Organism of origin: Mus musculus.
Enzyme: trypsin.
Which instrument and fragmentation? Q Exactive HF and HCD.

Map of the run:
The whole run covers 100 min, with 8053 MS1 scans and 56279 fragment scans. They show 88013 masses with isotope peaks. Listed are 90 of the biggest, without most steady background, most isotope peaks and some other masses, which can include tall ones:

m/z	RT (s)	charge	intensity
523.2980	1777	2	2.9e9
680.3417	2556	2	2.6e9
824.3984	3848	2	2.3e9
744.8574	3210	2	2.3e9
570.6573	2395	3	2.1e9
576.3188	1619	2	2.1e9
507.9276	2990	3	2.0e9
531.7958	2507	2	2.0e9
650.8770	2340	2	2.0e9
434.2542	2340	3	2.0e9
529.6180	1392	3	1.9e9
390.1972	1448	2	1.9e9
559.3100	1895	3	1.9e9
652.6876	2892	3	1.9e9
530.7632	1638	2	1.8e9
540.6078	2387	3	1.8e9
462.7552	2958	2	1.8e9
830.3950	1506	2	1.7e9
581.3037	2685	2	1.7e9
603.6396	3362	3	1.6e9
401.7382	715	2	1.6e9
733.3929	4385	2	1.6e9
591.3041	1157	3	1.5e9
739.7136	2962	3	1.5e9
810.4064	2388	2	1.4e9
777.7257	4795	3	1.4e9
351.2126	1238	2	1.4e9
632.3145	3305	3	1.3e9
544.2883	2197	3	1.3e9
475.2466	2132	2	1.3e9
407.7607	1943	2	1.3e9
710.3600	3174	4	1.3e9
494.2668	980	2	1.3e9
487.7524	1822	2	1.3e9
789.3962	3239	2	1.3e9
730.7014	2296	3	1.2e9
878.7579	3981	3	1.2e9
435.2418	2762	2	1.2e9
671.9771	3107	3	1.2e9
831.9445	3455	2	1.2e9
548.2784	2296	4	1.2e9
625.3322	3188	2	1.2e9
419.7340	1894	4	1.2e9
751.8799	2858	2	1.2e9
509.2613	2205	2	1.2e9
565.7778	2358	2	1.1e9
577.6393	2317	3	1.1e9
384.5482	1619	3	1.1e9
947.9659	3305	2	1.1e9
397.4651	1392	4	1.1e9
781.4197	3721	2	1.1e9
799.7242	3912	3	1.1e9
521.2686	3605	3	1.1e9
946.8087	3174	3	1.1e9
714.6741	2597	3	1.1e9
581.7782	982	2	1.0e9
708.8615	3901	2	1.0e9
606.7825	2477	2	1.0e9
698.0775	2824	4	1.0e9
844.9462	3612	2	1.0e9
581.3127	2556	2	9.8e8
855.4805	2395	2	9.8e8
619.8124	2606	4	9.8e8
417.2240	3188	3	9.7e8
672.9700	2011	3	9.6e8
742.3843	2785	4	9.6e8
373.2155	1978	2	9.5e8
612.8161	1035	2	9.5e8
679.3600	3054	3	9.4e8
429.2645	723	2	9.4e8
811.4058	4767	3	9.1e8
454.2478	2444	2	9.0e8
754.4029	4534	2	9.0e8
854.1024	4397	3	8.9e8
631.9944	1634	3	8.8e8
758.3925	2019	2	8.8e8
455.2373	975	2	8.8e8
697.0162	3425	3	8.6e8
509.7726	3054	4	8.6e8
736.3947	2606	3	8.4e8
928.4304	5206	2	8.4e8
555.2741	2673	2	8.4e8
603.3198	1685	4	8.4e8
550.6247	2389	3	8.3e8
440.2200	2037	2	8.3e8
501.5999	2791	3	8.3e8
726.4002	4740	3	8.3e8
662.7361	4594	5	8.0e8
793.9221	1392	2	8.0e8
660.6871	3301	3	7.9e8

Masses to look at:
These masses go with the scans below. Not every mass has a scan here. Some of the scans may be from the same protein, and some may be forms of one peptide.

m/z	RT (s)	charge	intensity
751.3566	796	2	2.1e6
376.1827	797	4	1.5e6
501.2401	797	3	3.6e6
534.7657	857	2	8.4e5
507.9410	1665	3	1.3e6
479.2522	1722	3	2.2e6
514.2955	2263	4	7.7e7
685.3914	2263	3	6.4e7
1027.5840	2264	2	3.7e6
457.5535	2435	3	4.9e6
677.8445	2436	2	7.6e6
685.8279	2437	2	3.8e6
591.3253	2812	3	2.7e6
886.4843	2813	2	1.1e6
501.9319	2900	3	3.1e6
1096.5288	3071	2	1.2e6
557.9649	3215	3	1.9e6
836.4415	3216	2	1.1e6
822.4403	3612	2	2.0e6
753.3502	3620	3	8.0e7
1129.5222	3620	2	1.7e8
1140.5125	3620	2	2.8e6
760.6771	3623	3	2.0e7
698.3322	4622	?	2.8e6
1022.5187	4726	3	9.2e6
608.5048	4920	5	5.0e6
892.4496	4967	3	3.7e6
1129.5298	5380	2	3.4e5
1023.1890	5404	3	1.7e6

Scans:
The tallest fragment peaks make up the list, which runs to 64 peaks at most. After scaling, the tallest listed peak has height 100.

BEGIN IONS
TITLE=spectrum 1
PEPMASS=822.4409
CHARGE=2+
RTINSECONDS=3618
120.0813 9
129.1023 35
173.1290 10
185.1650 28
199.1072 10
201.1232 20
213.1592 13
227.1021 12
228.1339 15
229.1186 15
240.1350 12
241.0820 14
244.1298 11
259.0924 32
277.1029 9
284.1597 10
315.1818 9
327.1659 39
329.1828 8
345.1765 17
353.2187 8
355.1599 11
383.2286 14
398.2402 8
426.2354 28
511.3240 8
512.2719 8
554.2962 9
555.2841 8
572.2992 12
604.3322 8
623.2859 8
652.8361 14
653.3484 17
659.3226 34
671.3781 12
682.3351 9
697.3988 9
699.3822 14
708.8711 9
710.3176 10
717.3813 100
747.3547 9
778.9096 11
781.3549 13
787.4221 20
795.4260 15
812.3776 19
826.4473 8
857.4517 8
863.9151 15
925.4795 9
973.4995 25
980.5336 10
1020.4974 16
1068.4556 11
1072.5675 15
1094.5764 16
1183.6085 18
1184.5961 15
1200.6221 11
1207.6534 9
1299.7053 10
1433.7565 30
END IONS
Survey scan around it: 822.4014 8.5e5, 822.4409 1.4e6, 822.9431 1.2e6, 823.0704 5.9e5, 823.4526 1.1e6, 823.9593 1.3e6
Ranked matches: {"SGVTVQVWKPSVVEE": "good, 90%"}
Ion assignments:
244.1298 → b3
259.0924 → y2-H2O
277.1029 → y2
284.1597 → int. PSV
327.1659 → b4-H2O
329.1828 → int. TVQ
345.1765 → b4
383.2286 → int. PSVV
426.2354 → b5-H2O
512.2719 → int. PSVVE
554.2962 → b6-H2O
555.2841 → b6-NH3
572.2992 → b6
659.3226 → y6
671.3781 → b7
778.9096 → y14++
787.4221 → y7
857.4517 → b8
973.4995 → y8
1072.5675 → y9
1183.6085 → y10-NH3
1200.6221 → y10
1299.7053 → y11

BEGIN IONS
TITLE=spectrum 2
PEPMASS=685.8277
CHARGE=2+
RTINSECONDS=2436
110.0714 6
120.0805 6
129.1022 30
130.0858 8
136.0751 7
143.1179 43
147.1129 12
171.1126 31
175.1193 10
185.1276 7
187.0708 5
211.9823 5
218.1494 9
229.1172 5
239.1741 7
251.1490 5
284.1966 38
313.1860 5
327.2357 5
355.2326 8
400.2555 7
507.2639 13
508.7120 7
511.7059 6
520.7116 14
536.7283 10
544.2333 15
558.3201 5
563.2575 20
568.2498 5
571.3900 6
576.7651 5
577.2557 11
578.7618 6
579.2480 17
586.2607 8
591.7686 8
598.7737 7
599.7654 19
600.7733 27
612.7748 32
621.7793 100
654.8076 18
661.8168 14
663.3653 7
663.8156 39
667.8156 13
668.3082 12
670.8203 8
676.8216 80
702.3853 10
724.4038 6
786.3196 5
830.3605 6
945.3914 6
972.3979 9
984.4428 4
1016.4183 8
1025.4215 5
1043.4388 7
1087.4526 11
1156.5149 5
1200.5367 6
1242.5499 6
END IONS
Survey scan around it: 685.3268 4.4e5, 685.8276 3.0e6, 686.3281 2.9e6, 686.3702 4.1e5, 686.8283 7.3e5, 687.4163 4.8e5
Ranked matches: {"GILAADESTGSIAK and a calcium ion in place of two protons (+37.947 Da), position not fixed by the fragments": "good, 90%"}
Ion assignments:
129.1022 → y1-H2O
130.0858 → y1-NH3
143.1179 → a2
147.1129 → y1
171.1126 → b2
218.1494 → y2
284.1966 → b3
327.2357 → a4
355.2326 → b4
400.2555 → y4-H2O
508.7120 → y10++
544.2333 → y11++
558.3201 → y6-H2O
591.7686 → y12-H2O++
600.7733 → y12++
663.3653 → y7
676.8216 → parent-H2O++
830.3605 → y8
945.3914 → y9
1016.4183 → y10
1087.4526 → y11
1200.5367 → y12

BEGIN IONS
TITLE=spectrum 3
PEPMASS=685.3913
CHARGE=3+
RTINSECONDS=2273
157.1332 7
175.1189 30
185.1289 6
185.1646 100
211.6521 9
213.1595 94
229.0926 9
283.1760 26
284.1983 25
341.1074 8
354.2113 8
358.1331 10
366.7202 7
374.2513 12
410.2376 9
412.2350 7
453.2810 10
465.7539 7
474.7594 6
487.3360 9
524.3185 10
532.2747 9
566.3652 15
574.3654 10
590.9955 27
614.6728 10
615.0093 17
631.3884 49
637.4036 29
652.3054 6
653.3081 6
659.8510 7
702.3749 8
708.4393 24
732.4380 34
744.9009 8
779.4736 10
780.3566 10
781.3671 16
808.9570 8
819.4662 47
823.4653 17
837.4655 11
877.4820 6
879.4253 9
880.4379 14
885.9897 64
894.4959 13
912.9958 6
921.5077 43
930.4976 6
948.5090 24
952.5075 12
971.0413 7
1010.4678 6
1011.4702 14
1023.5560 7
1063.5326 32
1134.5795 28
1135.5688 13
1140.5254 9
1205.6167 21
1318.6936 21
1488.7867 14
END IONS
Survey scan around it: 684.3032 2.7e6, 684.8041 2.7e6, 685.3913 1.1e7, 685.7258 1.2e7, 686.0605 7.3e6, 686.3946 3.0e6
Ranked matches: {"IVAPGKGILAADESTGSIAKR": "firm, 99%"}
Ion assignments:
157.1332 → int. LA-CO
175.1189 → y1
185.1289 → int. LA
185.1646 → a2
213.1595 → b2
283.1760 → int. PGK
284.1983 → b3
354.2113 → int. APGK
366.7202 → y7++
374.2513 → y3
410.2376 → y8++
453.2810 → int. PGKGI
465.7539 → y9-H2O++
474.7594 → y9++
487.3360 → y4
532.2747 → y10++
566.3652 → b6
574.3654 → y5
590.9955 → y18+++
614.6728 → y19+++
615.0093 → y19+++ M+1
631.3884 → y6
659.8510 → y13++
732.4380 → y7
744.9009 → y15++
808.9570 → y16++
819.4662 → y8
837.4655 → y17++
877.4820 → y18-NH3++
885.9897 → y18++
912.9958 → y19-NH3++
921.5077 → y19++
930.4976 → y9-H2O
948.5090 → y9
971.0413 → y20++
1063.5326 → y10
1134.5795 → y11
1205.6167 → y12
1318.6936 → y13
1488.7867 → y15

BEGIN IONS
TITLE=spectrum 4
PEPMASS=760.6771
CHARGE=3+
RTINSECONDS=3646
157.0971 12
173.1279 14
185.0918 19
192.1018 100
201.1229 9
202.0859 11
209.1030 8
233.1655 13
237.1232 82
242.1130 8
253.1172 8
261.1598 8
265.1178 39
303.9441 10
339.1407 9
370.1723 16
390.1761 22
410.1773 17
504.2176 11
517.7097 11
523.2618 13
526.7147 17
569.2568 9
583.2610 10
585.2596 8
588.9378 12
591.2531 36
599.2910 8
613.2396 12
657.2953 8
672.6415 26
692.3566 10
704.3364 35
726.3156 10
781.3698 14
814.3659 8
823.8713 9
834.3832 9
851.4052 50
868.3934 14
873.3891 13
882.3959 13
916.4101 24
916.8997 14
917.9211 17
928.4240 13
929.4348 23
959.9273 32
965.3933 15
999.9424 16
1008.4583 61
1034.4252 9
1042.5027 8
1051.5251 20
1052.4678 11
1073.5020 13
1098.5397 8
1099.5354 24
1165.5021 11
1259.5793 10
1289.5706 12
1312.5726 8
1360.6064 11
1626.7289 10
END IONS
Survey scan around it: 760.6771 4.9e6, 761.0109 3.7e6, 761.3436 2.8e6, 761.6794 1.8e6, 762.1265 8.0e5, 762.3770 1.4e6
Ranked matches: {"YTPSGQSGAAASESLFISNHAY + a sodium ion in place of a proton (+21.982 Da) (site open)": "good, 90%"}
Ion assignments:
157.0971 → int. PS-CO
173.1279 → int. SL-CO
185.0918 → int. PS
201.1229 → int. SL
209.1030 → int. HA
233.1655 → int. LF-CO
237.1232 → a2
242.1130 → int. PSG
253.1172 → y2
261.1598 → int. LF
265.1178 → b2
339.1407 → int. SNH
370.1723 → int. PSGQ
390.1761 → y3
410.1773 → int. SNHA
504.2176 → y4
591.2531 → y5
672.6415 → y20+++
704.3364 → y6
823.8713 → y16++
834.3832 → y7-NH3
851.4052 → y7
916.4101 → y18++
959.9273 → y19++
999.9424 → y20-NH3++
1008.4583 → y20++
1051.5251 → y9
1289.5706 → y11
1360.6064 → y12

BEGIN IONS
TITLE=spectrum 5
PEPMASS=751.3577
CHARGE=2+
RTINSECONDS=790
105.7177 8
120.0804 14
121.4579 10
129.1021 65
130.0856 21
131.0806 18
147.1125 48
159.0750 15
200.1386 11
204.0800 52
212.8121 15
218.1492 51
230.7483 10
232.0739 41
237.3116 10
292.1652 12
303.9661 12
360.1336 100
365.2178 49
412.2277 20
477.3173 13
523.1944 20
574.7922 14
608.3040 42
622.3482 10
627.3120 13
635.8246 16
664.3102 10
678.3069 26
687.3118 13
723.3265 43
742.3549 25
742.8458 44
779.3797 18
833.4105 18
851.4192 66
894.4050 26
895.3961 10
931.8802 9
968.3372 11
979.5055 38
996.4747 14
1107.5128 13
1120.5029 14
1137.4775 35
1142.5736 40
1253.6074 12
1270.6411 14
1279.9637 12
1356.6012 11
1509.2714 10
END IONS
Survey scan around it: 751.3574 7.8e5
Ranked matches: {"C[+57.0215]AQYKKDGADFAK": "firm, 99%"}
Ion assignments:
120.0804 → immonium F
129.1021 → y1-H2O
130.0856 → y1-NH3
147.1125 → y1
200.1386 → y2-H2O
204.0800 → a2
218.1492 → y2
232.0739 → b2
292.1652 → int. YK
360.1336 → b3
365.2178 → y3
523.1944 → b4
608.3040 → y6
627.3120 → y11-NH3++
635.8246 → y11++
678.3069 → b12++
723.3265 → y7
742.3549 → parent-H2O++
742.8458 → parent-NH3++
779.3797 → b6
833.4105 → y8-H2O
851.4192 → y8
894.4050 → b7
979.5055 → y9
1137.4775 → b10
1142.5736 → y10
1253.6074 → y11-NH3
1270.6411 → y11

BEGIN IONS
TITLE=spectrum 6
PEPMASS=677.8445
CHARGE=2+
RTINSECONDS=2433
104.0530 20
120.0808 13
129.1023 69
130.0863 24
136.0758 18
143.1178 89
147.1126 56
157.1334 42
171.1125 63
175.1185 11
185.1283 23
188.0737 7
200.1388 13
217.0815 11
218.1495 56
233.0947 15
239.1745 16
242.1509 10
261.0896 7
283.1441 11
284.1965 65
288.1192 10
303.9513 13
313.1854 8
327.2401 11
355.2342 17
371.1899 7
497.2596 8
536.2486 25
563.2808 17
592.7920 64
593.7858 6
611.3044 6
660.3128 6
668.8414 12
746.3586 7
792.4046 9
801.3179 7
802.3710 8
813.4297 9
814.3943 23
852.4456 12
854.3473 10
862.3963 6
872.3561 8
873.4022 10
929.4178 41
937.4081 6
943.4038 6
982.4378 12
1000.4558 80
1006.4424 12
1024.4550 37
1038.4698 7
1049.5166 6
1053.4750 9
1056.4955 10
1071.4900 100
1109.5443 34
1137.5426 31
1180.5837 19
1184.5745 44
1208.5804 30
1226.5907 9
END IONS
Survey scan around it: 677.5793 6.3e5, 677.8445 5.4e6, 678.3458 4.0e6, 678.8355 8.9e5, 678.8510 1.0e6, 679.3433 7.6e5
Against scan 2, this peptide measures about 15.97 Da lighter. Recurring here: that scan's b2, b3, b4, y1 and y2. Moved by the same mass, divided by the ion's charge: scan 2's y9 to 929.4178, y10 to 1000.4558, y11 to 1071.4900, y11++ to 536.2486, y12 to 1184.5745.
Ranked matches: {"GILAADESTGSIAK and a sodium ion in place of a proton (+21.982 Da), position not fixed by the fragments": "good, 90%"}
Ion assignments:
129.1023 → y1-H2O
130.0863 → y1-NH3
143.1178 → a2
147.1126 → y1
157.1334 → int. LA-CO
171.1125 → b2
185.1283 → int. LA
200.1388 → y2-H2O
217.0815 → int. ES
218.1495 → y2
284.1965 → b3
327.2401 → a4
355.2342 → b4
536.2486 → y11++
563.2808 → b6
592.7920 → y12++
668.8414 → parent-H2O++
792.4046 → y8
862.3963 → b9-H2O
929.4178 → y9
982.4378 → y10-H2O
1000.4558 → y10
1006.4424 → b11-H2O
1024.4550 → b11
1053.4750 → y11-H2O
1071.4900 → y11
1109.5443 → a12
1137.5426 → b12
1180.5837 → a13
1184.5745 → y12
1208.5804 → b13

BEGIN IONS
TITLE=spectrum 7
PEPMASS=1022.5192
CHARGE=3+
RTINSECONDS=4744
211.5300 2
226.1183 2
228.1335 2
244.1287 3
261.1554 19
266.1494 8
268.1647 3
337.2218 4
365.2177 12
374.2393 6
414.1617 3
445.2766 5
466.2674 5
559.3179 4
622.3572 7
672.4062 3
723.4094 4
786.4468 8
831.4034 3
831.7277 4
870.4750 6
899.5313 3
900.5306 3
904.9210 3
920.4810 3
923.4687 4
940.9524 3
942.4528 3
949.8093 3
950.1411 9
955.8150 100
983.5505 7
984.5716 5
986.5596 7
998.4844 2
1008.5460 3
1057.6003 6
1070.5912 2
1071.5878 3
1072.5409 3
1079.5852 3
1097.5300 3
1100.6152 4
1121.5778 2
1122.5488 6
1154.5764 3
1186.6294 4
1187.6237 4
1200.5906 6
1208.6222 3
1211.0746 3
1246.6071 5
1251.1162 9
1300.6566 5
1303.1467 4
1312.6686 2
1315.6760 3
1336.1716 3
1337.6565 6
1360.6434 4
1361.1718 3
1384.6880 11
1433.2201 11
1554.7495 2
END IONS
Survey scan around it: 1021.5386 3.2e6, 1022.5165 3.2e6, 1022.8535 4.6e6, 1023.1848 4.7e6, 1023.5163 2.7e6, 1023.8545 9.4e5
Ranked matches: {"TVPPAVTGVTFLSGGQSEEEASINLNAINK plus a sodium ion in place of a proton (+21.982 Da), site not determined": "good, 90%"}
Ion assignments:
244.1287 → y2-NH3
261.1554 → y2
266.1494 → int. PPA
268.1647 → int. PAV
365.2177 → int. VPPA
374.2393 → y3
445.2766 → y4
466.2674 → b5
559.3179 → y5
672.4062 → y6
723.4094 → b8
786.4468 → y7
899.5313 → y8
900.5306 → y8 M+1
923.4687 → y27+++
955.8150 → y28+++
986.5596 → y9
998.4844 → y19++
1057.6003 → y10
1070.5912 → b11
1071.5878 → b11 M+1
1122.5488 → y21++
1186.6294 → y11
1187.6237 → y11 M+1
1200.5906 → y23++
1251.1162 → y24++
1300.6566 → y25++
1336.1716 → y26++
1337.6565 → y12
1384.6880 → y27++
1433.2201 → y28++

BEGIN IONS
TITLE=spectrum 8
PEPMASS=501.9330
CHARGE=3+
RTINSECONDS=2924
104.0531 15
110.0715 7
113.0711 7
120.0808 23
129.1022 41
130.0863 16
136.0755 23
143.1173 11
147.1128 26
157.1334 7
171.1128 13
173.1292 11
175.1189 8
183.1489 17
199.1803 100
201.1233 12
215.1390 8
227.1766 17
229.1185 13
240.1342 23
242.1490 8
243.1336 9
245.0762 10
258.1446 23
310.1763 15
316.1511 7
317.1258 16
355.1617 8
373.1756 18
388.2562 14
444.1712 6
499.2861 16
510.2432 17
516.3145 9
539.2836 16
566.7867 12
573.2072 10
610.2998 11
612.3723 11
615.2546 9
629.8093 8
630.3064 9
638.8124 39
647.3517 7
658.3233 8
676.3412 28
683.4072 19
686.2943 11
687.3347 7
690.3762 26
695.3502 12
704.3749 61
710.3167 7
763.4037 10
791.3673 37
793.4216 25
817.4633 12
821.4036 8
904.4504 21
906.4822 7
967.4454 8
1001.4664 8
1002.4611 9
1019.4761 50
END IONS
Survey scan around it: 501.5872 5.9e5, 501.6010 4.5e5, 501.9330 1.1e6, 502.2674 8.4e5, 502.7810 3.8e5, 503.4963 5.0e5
Ranked matches: no confident match
Seems to contain ions of: LLGSIDIDHTQYK (3+, m/z 501.60): y1 147.1128, b2 227.1766, y2 310.1763, y4 539.2836, y5 676.3412, y6 791.3673, y7 904.4504, y8 1019.4761

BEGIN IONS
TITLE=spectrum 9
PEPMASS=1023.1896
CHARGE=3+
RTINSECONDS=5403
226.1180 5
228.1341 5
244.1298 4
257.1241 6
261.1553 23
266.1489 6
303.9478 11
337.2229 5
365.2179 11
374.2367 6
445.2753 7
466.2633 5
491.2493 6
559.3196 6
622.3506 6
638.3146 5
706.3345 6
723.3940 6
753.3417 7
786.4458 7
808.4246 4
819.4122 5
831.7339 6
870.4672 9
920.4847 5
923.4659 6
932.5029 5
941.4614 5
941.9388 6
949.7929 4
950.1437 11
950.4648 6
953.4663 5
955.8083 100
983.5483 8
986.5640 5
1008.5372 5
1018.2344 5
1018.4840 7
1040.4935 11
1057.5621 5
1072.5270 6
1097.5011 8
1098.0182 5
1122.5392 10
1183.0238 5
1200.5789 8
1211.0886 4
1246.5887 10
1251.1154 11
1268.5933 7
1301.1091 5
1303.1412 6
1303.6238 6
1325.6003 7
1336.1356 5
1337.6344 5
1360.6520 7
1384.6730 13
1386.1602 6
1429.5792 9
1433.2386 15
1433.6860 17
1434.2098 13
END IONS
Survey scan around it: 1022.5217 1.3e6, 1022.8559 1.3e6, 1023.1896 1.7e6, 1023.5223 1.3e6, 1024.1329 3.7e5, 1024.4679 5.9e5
Ranked matches: {"TVPPAVPGVTFLSGGQS[+27.9949]EEEASINLNAINK": "speculative, 15%", "TVPPAVPGVTFLS[+27.9949]GGQSEEEASINLNAINK": "speculative, 15%"}
The peaks do not settle the modification site.
Ion assignments for the first candidate:
244.1298 → y2-NH3
261.1553 → y2
374.2367 → y3
445.2753 → y4
466.2633 → b5
559.3196 → y5
786.4458 → y7
986.5640 → y9
1434.2098 → y28++

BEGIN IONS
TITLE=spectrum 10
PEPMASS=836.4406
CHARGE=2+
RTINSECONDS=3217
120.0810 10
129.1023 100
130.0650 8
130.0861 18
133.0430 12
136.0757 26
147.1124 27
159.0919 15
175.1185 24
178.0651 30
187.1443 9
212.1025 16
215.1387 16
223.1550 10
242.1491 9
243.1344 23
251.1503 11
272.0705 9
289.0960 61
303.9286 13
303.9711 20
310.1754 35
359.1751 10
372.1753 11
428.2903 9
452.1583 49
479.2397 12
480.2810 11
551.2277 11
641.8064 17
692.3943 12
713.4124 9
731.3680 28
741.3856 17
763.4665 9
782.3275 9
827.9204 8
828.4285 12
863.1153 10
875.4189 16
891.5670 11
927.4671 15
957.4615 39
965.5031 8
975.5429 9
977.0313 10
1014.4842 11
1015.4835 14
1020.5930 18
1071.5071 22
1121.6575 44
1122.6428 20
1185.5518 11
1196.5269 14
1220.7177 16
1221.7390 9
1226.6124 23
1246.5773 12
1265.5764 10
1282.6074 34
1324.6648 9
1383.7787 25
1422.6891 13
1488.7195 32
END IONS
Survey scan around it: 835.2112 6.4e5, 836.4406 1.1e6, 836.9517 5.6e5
Ranked matches: {"C[+57.0215]QYVTEKVLAAVYK": "firm, 99%"}
Ion assignments:
129.1023 → y1-H2O
130.0861 → y1-NH3
133.0430 → a1
136.0757 → immonium Y
147.1124 → y1
242.1491 → int. AAV
272.0705 → b2-NH3
289.0960 → b2
310.1754 → y2
452.1583 → b3
480.2810 → y4
551.2277 → b4
692.3943 → y12++
763.4665 → y7
827.9204 → parent-NH3++
828.4285 → parent-NH3++ M+1
891.5670 → y8
1020.5930 → y9
1121.6575 → y10
1220.7177 → y11
1383.7787 → y12

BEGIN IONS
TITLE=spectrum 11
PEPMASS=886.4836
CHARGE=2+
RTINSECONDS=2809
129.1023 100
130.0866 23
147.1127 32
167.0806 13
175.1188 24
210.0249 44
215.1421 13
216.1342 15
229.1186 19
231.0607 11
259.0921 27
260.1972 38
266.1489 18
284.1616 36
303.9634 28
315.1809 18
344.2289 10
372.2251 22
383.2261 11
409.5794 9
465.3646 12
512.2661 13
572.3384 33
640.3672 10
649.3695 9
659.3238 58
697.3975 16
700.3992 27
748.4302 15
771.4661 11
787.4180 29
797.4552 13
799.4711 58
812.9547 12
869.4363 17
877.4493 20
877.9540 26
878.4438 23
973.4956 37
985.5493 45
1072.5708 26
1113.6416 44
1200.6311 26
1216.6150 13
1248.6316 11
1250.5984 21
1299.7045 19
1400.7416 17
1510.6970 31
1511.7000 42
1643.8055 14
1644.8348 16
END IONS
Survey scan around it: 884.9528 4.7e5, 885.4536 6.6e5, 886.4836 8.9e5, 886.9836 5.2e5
Compared with scan 1, the neutral mass is about 128.09 Da heavier. Shared peaks include that scan's y6, y7, y8, y9, y10 and y11. Moved by the same mass: that scan's b3 to 372.2251 (b4 here), b6 to 700.3992 (b7 here), b7 to 799.4711 (b8 here), b8 to 985.5493 (b9 here).
Ranked matches: {"KSGVTVQVWKPSVVEE": "firm, 99%"}
Ion assignments:
216.1342 → b2
229.1186 → int. VE
259.0921 → y2-H2O
266.1489 → int. PSV-H2O
284.1616 → int. PSV
315.1809 → int. WK
344.2289 → a4
372.2251 → b4
383.2261 → int. PSVV
572.3384 → b6
640.3672 → b12-H2O++
649.3695 → b12++
659.3238 → y6
700.3992 → b7
748.4302 → b14++
787.4180 → y7
799.4711 → b8
812.9547 → b15++
973.4956 → y8
985.5493 → b9
1072.5708 → y9
1113.6416 → b10
1200.6311 → y10
1299.7045 → y11
1400.7416 → y12

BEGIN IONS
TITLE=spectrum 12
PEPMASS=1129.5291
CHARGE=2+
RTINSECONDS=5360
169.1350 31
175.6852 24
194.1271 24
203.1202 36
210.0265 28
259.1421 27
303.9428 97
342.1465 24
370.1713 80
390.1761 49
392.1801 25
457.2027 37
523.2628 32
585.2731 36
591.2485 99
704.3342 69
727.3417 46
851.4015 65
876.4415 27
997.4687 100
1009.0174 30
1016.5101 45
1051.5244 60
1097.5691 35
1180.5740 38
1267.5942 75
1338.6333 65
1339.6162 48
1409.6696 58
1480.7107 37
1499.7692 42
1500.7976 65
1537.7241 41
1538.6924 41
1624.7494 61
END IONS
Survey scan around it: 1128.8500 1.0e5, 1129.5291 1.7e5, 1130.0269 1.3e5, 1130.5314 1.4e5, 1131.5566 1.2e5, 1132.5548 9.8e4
Relative to scan 4, the neutral mass is about 21.97 Da lighter. Shared peaks include scan 4's y3, y5, y6, y7 and y9. Moved by the same mass, divided by the ion's charge: that scan's y11 to 1267.5942, y12 to 1338.6333, y20++ to 997.4687.
Ranked matches: {"YTPSGQSGAAASESLFISNHAY": "good, 90%"}
Ion assignments:
370.1713 → int. PSGQ
390.1761 → y3
457.2027 → int. PSGQS
591.2485 → y5
704.3342 → y6
851.4015 → y7
997.4687 → y20++
1051.5244 → y9
1180.5740 → y10
1267.5942 → y11
1338.6333 → y12
1409.6696 → y13
1480.7107 → y14
1537.7241 → y15
1624.7494 → y16

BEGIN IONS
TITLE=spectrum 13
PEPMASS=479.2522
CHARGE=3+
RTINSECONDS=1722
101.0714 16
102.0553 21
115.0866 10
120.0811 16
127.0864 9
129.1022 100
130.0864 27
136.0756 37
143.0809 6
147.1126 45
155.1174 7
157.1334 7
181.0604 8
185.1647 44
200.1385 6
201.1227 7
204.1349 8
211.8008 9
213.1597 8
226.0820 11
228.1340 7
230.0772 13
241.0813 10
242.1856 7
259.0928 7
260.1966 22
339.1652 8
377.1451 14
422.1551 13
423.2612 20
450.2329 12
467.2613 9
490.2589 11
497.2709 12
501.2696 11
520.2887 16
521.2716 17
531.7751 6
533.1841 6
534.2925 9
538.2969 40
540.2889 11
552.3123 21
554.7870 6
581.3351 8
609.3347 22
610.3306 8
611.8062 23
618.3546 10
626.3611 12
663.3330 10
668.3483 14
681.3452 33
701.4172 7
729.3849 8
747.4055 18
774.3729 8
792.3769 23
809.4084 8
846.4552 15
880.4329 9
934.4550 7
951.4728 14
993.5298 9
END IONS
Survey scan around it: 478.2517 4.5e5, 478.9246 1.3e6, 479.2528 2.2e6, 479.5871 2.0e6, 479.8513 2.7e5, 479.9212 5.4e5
Ranked matches: {"ENLKAAQEEYIK": "firm, 99%"}
Ion assignments:
101.0714 → immonium Q
102.0553 → a1
115.0866 → int. AA-CO
129.1022 → y1-H2O
130.0864 → y1-NH3
136.0756 → immonium Y
143.0809 → int. AA
147.1126 → y1
200.1385 → int. KA
226.0820 → b2-H2O
228.1340 → int. NL
241.0813 → int. EE-H2O
242.1856 → y2-H2O
259.0928 → int. EE
260.1966 → y2
339.1652 → b3-H2O
422.1551 → int. EEY
423.2612 → y3
467.2613 → b4-H2O
531.7751 → y9-NH3++
534.2925 → y4-H2O
538.2969 → b5-H2O
540.2889 → y9++
552.3123 → y4
609.3347 → b6-H2O
610.3306 → b6-NH3
663.3330 → y5-H2O
681.3452 → y5
792.3769 → y6-NH3
809.4084 → y6
880.4329 → y7
934.4550 → y8-NH3
951.4728 → y8

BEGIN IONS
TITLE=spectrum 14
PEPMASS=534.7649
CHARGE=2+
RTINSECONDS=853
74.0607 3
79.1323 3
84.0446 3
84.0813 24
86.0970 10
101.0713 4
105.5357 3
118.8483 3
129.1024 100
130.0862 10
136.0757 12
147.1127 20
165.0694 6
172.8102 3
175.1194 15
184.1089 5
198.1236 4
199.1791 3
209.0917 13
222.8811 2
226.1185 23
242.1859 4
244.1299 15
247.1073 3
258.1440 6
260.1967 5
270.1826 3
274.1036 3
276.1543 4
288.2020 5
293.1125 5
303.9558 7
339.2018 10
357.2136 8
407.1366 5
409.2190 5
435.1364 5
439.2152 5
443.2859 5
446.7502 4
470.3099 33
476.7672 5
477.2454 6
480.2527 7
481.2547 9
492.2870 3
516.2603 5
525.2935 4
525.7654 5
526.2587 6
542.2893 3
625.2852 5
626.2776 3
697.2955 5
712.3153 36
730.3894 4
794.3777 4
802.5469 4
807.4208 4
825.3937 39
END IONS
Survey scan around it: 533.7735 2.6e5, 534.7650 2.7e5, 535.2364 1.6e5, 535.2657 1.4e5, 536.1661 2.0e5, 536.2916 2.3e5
Ranked matches: {"DKLSGEYEK": "firm, 99%"}
Ion assignments:
84.0446 → immonium E-H2O
84.0813 → immonium K-NH3
86.0970 → immonium L/I
129.1024 → y1-H2O
130.0862 → y1-NH3
136.0757 → immonium Y
147.1127 → y1
226.1185 → b2-H2O
244.1299 → b2
258.1440 → y2-H2O
274.1036 → int. SGE
276.1543 → y2
339.2018 → b3-H2O
357.2136 → b3
439.2152 → y3
477.2454 → y8++
525.7654 → parent-H2O++
526.2587 → parent-NH3++
625.2852 → y5
712.3153 → y6
825.3937 → y7

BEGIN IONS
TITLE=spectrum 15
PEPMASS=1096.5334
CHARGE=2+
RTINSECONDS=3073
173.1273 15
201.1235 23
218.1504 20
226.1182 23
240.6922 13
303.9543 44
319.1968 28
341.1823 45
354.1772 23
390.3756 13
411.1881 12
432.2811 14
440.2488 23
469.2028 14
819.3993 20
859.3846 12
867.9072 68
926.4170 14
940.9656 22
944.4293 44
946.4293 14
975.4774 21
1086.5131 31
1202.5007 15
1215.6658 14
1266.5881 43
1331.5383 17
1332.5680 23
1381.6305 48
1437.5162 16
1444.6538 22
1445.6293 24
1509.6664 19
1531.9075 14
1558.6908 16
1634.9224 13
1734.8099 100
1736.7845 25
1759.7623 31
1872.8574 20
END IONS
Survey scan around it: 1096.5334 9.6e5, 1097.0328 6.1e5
Ranked matches: {"SLASVPQQN[+0.9840]GFSGVSETAGAQR": "good, 90%"}
Ion assignments:
173.1273 → a2
201.1235 → b2
226.1182 → int. PQ
341.1823 → b4-H2O
354.1772 → int. PQQ
440.2488 → b5-H2O
469.2028 → int. PQQN[+0.9840]
819.3993 → y8
859.3846 → y17-NH3++
867.9072 → y17++
975.4774 → y10
1266.5881 → y13
1381.6305 → y14
1509.6664 → y15
1734.8099 → y17
1872.8574 → b20-NH3

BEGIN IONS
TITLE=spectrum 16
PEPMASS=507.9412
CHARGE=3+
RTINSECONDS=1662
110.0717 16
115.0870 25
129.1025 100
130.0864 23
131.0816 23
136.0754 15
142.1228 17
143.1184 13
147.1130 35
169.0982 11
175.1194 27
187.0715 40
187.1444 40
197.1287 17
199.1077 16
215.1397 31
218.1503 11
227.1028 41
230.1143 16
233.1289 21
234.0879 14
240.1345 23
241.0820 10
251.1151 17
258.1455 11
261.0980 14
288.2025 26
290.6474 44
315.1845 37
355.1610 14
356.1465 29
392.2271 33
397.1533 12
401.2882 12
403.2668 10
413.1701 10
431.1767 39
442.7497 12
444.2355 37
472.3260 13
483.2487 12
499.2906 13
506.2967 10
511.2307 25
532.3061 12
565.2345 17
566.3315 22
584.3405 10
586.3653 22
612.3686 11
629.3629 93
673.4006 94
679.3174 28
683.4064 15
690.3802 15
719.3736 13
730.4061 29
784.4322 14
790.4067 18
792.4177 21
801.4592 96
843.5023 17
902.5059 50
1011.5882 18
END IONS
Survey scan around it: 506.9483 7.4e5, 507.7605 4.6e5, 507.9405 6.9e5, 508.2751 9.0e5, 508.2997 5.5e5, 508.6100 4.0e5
Ranked matches: {"PH[+15.9949]PYPALTPEQKK": "tentative, 50%", "P[+15.9949]HPYPALTPEQKK": "speculative, 20%"}
The peaks do not settle the modification site.
Ion assignments for the first candidate:
110.0717 → immonium H
129.1025 → y1-H2O
130.0864 → y1-NH3
136.0754 → immonium Y
147.1130 → y1
251.1151 → b2
258.1455 → y4-NH3++
315.1845 → y5++
355.1610 → int. PEQ
403.2668 → y3
506.2967 → y9++
511.2307 → b4
532.3061 → y4
629.3629 → y5
679.3174 → b6
730.4061 → y6
792.4177 → b7
843.5023 → y7
1011.5882 → y9

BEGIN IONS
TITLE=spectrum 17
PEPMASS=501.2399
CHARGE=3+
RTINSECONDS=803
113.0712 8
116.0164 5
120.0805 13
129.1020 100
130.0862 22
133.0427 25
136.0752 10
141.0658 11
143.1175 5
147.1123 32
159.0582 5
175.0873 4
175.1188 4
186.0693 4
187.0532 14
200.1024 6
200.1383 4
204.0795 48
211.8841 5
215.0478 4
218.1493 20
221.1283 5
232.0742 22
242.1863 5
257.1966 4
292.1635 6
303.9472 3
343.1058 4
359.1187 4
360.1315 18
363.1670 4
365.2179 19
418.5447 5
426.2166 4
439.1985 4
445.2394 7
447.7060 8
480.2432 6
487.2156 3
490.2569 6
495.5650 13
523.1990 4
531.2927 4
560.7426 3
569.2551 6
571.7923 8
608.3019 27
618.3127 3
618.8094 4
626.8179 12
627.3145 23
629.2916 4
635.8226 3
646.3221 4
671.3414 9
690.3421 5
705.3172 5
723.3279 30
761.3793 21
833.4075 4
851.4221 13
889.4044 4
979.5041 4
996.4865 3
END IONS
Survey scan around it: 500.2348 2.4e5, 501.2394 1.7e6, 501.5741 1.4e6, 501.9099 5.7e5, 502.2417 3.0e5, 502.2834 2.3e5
The same neutral mass as scan 5, in a different charge state and at about the same time. The peaks in common include that scan's b4, y1, y2, y3, y6, y7, y8 and y11++.
Ranked matches: {"C[+57.0215]AQYKKDGADFAK": "firm, 99%"}
Ion assignments:
120.0805 → immonium F
129.1020 → y1-H2O
130.0862 → y1-NH3
133.0427 → a1
136.0752 → immonium Y
147.1123 → y1
200.1024 → int. AQ
200.1383 → y2-H2O
204.0795 → a2
218.1493 → y2
232.0742 → b2
257.1966 → int. KK
292.1635 → int. YK
343.1058 → b3-NH3
359.1187 → int. DGAD
360.1315 → b3
363.1670 → int. AQY
365.2179 → y3
426.2166 → y8++
439.1985 → b7-NH3++
447.7060 → b7++
480.2432 → y4
490.2569 → y9++
495.5650 → parent-NH3+++
523.1990 → b4
560.7426 → b10-NH3++
569.2551 → b10++
571.7923 → y10++
608.3019 → y6
626.8179 → y11-H2O++
627.3145 → y11-NH3++
635.8226 → y11++
671.3414 → y12++
705.3172 → y7-H2O
723.3279 → y7
761.3793 → b6-H2O
833.4075 → y8-H2O
851.4221 → y8

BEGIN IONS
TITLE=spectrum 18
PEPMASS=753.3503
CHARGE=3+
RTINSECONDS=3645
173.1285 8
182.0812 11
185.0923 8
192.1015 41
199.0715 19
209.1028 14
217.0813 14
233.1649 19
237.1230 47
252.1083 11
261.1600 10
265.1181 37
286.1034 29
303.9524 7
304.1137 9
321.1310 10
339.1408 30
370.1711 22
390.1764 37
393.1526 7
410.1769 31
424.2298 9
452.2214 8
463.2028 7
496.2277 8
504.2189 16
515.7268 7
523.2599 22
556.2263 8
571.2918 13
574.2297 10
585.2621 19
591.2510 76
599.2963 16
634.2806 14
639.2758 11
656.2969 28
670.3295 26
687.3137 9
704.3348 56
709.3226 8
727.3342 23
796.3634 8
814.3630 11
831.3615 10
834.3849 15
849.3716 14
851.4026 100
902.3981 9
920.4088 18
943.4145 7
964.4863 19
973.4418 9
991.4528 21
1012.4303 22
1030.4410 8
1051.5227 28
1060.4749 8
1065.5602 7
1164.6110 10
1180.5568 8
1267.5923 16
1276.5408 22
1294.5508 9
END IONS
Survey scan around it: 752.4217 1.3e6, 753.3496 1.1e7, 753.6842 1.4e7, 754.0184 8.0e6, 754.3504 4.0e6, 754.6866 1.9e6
The same neutral mass as scan 12, in a different charge state, but 29 min earlier. The peaks in common include that scan's y3, y5, y6, y7, y9, y10 and y11.
Ranked matches: {"YTPSGQSGAAASESLFISNHAY": "firm, 99%"}
Ion assignments:
182.0812 → y1
185.0923 → int. PS
199.0715 → int. SE-H2O
209.1028 → int. HA
217.0813 → int. SE
233.1649 → int. LF-CO
237.1230 → a2
252.1083 → int. NH
261.1600 → int. LF
265.1181 → b2
286.1034 → int. SES-H2O
304.1137 → int. SES
321.1310 → int. SNH-H2O
339.1408 → int. SNH
370.1711 → int. PSGQ
390.1764 → y3
410.1769 → int. SNHA
452.2214 → int. ISNH
504.2189 → y4
574.2297 → y5-NH3
591.2510 → y5
634.2806 → b6
687.3137 → y6-NH3
704.3348 → y6
831.3615 → b9-H2O
849.3716 → b9
851.4026 → y7
902.3981 → b10-H2O
920.4088 → b10
964.4863 → y8
973.4418 → b11-H2O
991.4528 → b11
1051.5227 → y9
1060.4749 → b12-H2O
1180.5568 → y10
1267.5923 → y11
1276.5408 → b14-H2O
1294.5508 → b14

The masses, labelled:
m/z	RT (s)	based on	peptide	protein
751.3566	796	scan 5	C[+57.0215]AQYKKDGADFAK	Aldoa (or a close relative)
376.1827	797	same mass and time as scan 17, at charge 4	C[+57.0215]AQYKKDGADFAK	Aldoa (or a close relative)
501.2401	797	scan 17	C[+57.0215]AQYKKDGADFAK	Aldoa (or a close relative)
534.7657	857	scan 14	DKLSGEYEK	Hspa4
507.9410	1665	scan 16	PH[+15.9949]PYPALTPEQKK (uncertain)	Aldoa, if the peptide is right
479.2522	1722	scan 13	ENLKAAQEEYIK	Aldoa
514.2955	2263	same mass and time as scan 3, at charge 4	IVAPGKGILAADESTGSIAKR	Aldoa
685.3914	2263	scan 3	IVAPGKGILAADESTGSIAKR	Aldoa
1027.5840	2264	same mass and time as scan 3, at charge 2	IVAPGKGILAADESTGSIAKR	Aldoa
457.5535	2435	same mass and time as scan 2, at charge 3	GILAADESTGSIAK plus a calcium ion in place of two protons (+37.947 Da), site not determined	Aldoa
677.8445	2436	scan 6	GILAADESTGSIAK, carrying a sodium ion in place of a proton (+21.982 Da) at an undetermined site	Aldoa
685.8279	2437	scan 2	GILAADESTGSIAK and a calcium ion in place of two protons (+37.947 Da), position not fixed by the fragments	Aldoa
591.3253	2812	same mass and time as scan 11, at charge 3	KSGVTVQVWKPSVVEE	Synpo2
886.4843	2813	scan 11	KSGVTVQVWKPSVVEE	Synpo2
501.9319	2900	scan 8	unlabelled	-
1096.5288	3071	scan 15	SLASVPQQN[+0.9840]GFSGVSETAGAQR	Synpo2
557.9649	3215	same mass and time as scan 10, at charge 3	C[+57.0215]QYVTEKVLAAVYK	Aldoa (or a close relative)
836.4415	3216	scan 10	C[+57.0215]QYVTEKVLAAVYK	Aldoa (or a close relative)
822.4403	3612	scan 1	SGVTVQVWKPSVVEE	Synpo2
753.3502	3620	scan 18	YTPSGQSGAAASESLFISNHAY	Aldoa
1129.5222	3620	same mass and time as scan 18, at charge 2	YTPSGQSGAAASESLFISNHAY	Aldoa
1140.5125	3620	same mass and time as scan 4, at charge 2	YTPSGQSGAAASESLFISNHAY + a sodium ion in place of a proton (+21.982 Da) (site open)	Aldoa
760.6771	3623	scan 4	YTPSGQSGAAASESLFISNHAY + a sodium ion in place of a proton (+21.982 Da) (site open)	Aldoa
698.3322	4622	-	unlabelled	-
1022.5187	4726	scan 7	TVPPAVTGVTFLSGGQSEEEASINLNAINK, carrying a sodium ion in place of a proton (+21.982 Da) at an undetermined site	Aldoa
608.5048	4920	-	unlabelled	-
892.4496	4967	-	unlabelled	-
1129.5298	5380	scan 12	YTPSGQSGAAASESLFISNHAY	Aldoa
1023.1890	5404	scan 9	TVPPAVPGVTFLSGGQS[+27.9949]EEEASINLNAINK (only a guess)	a variant or close relative of Aldoa, if the peptide is right

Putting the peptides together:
- Scans 1, 11 and 15: 3 peptides of Synaptopodin-2 (Synpo2, Q91YE8). These scans cover residues 552-573 and 1072-1087 of its 1087 residues.
- Scans 2, 3, 4, 5, 6, 7, 10, 12, 13, 17 and 18: 7 peptides of Fructose-bisphosphate aldolase A (Aldoa, P05064). These scans cover residues 23-43, 135-147, 202-215, 260-289, 319-330 and 343-364 of its 364 residues. 2 of the peptides could also come from a close relative. Scans 9 and 16 may belong here too.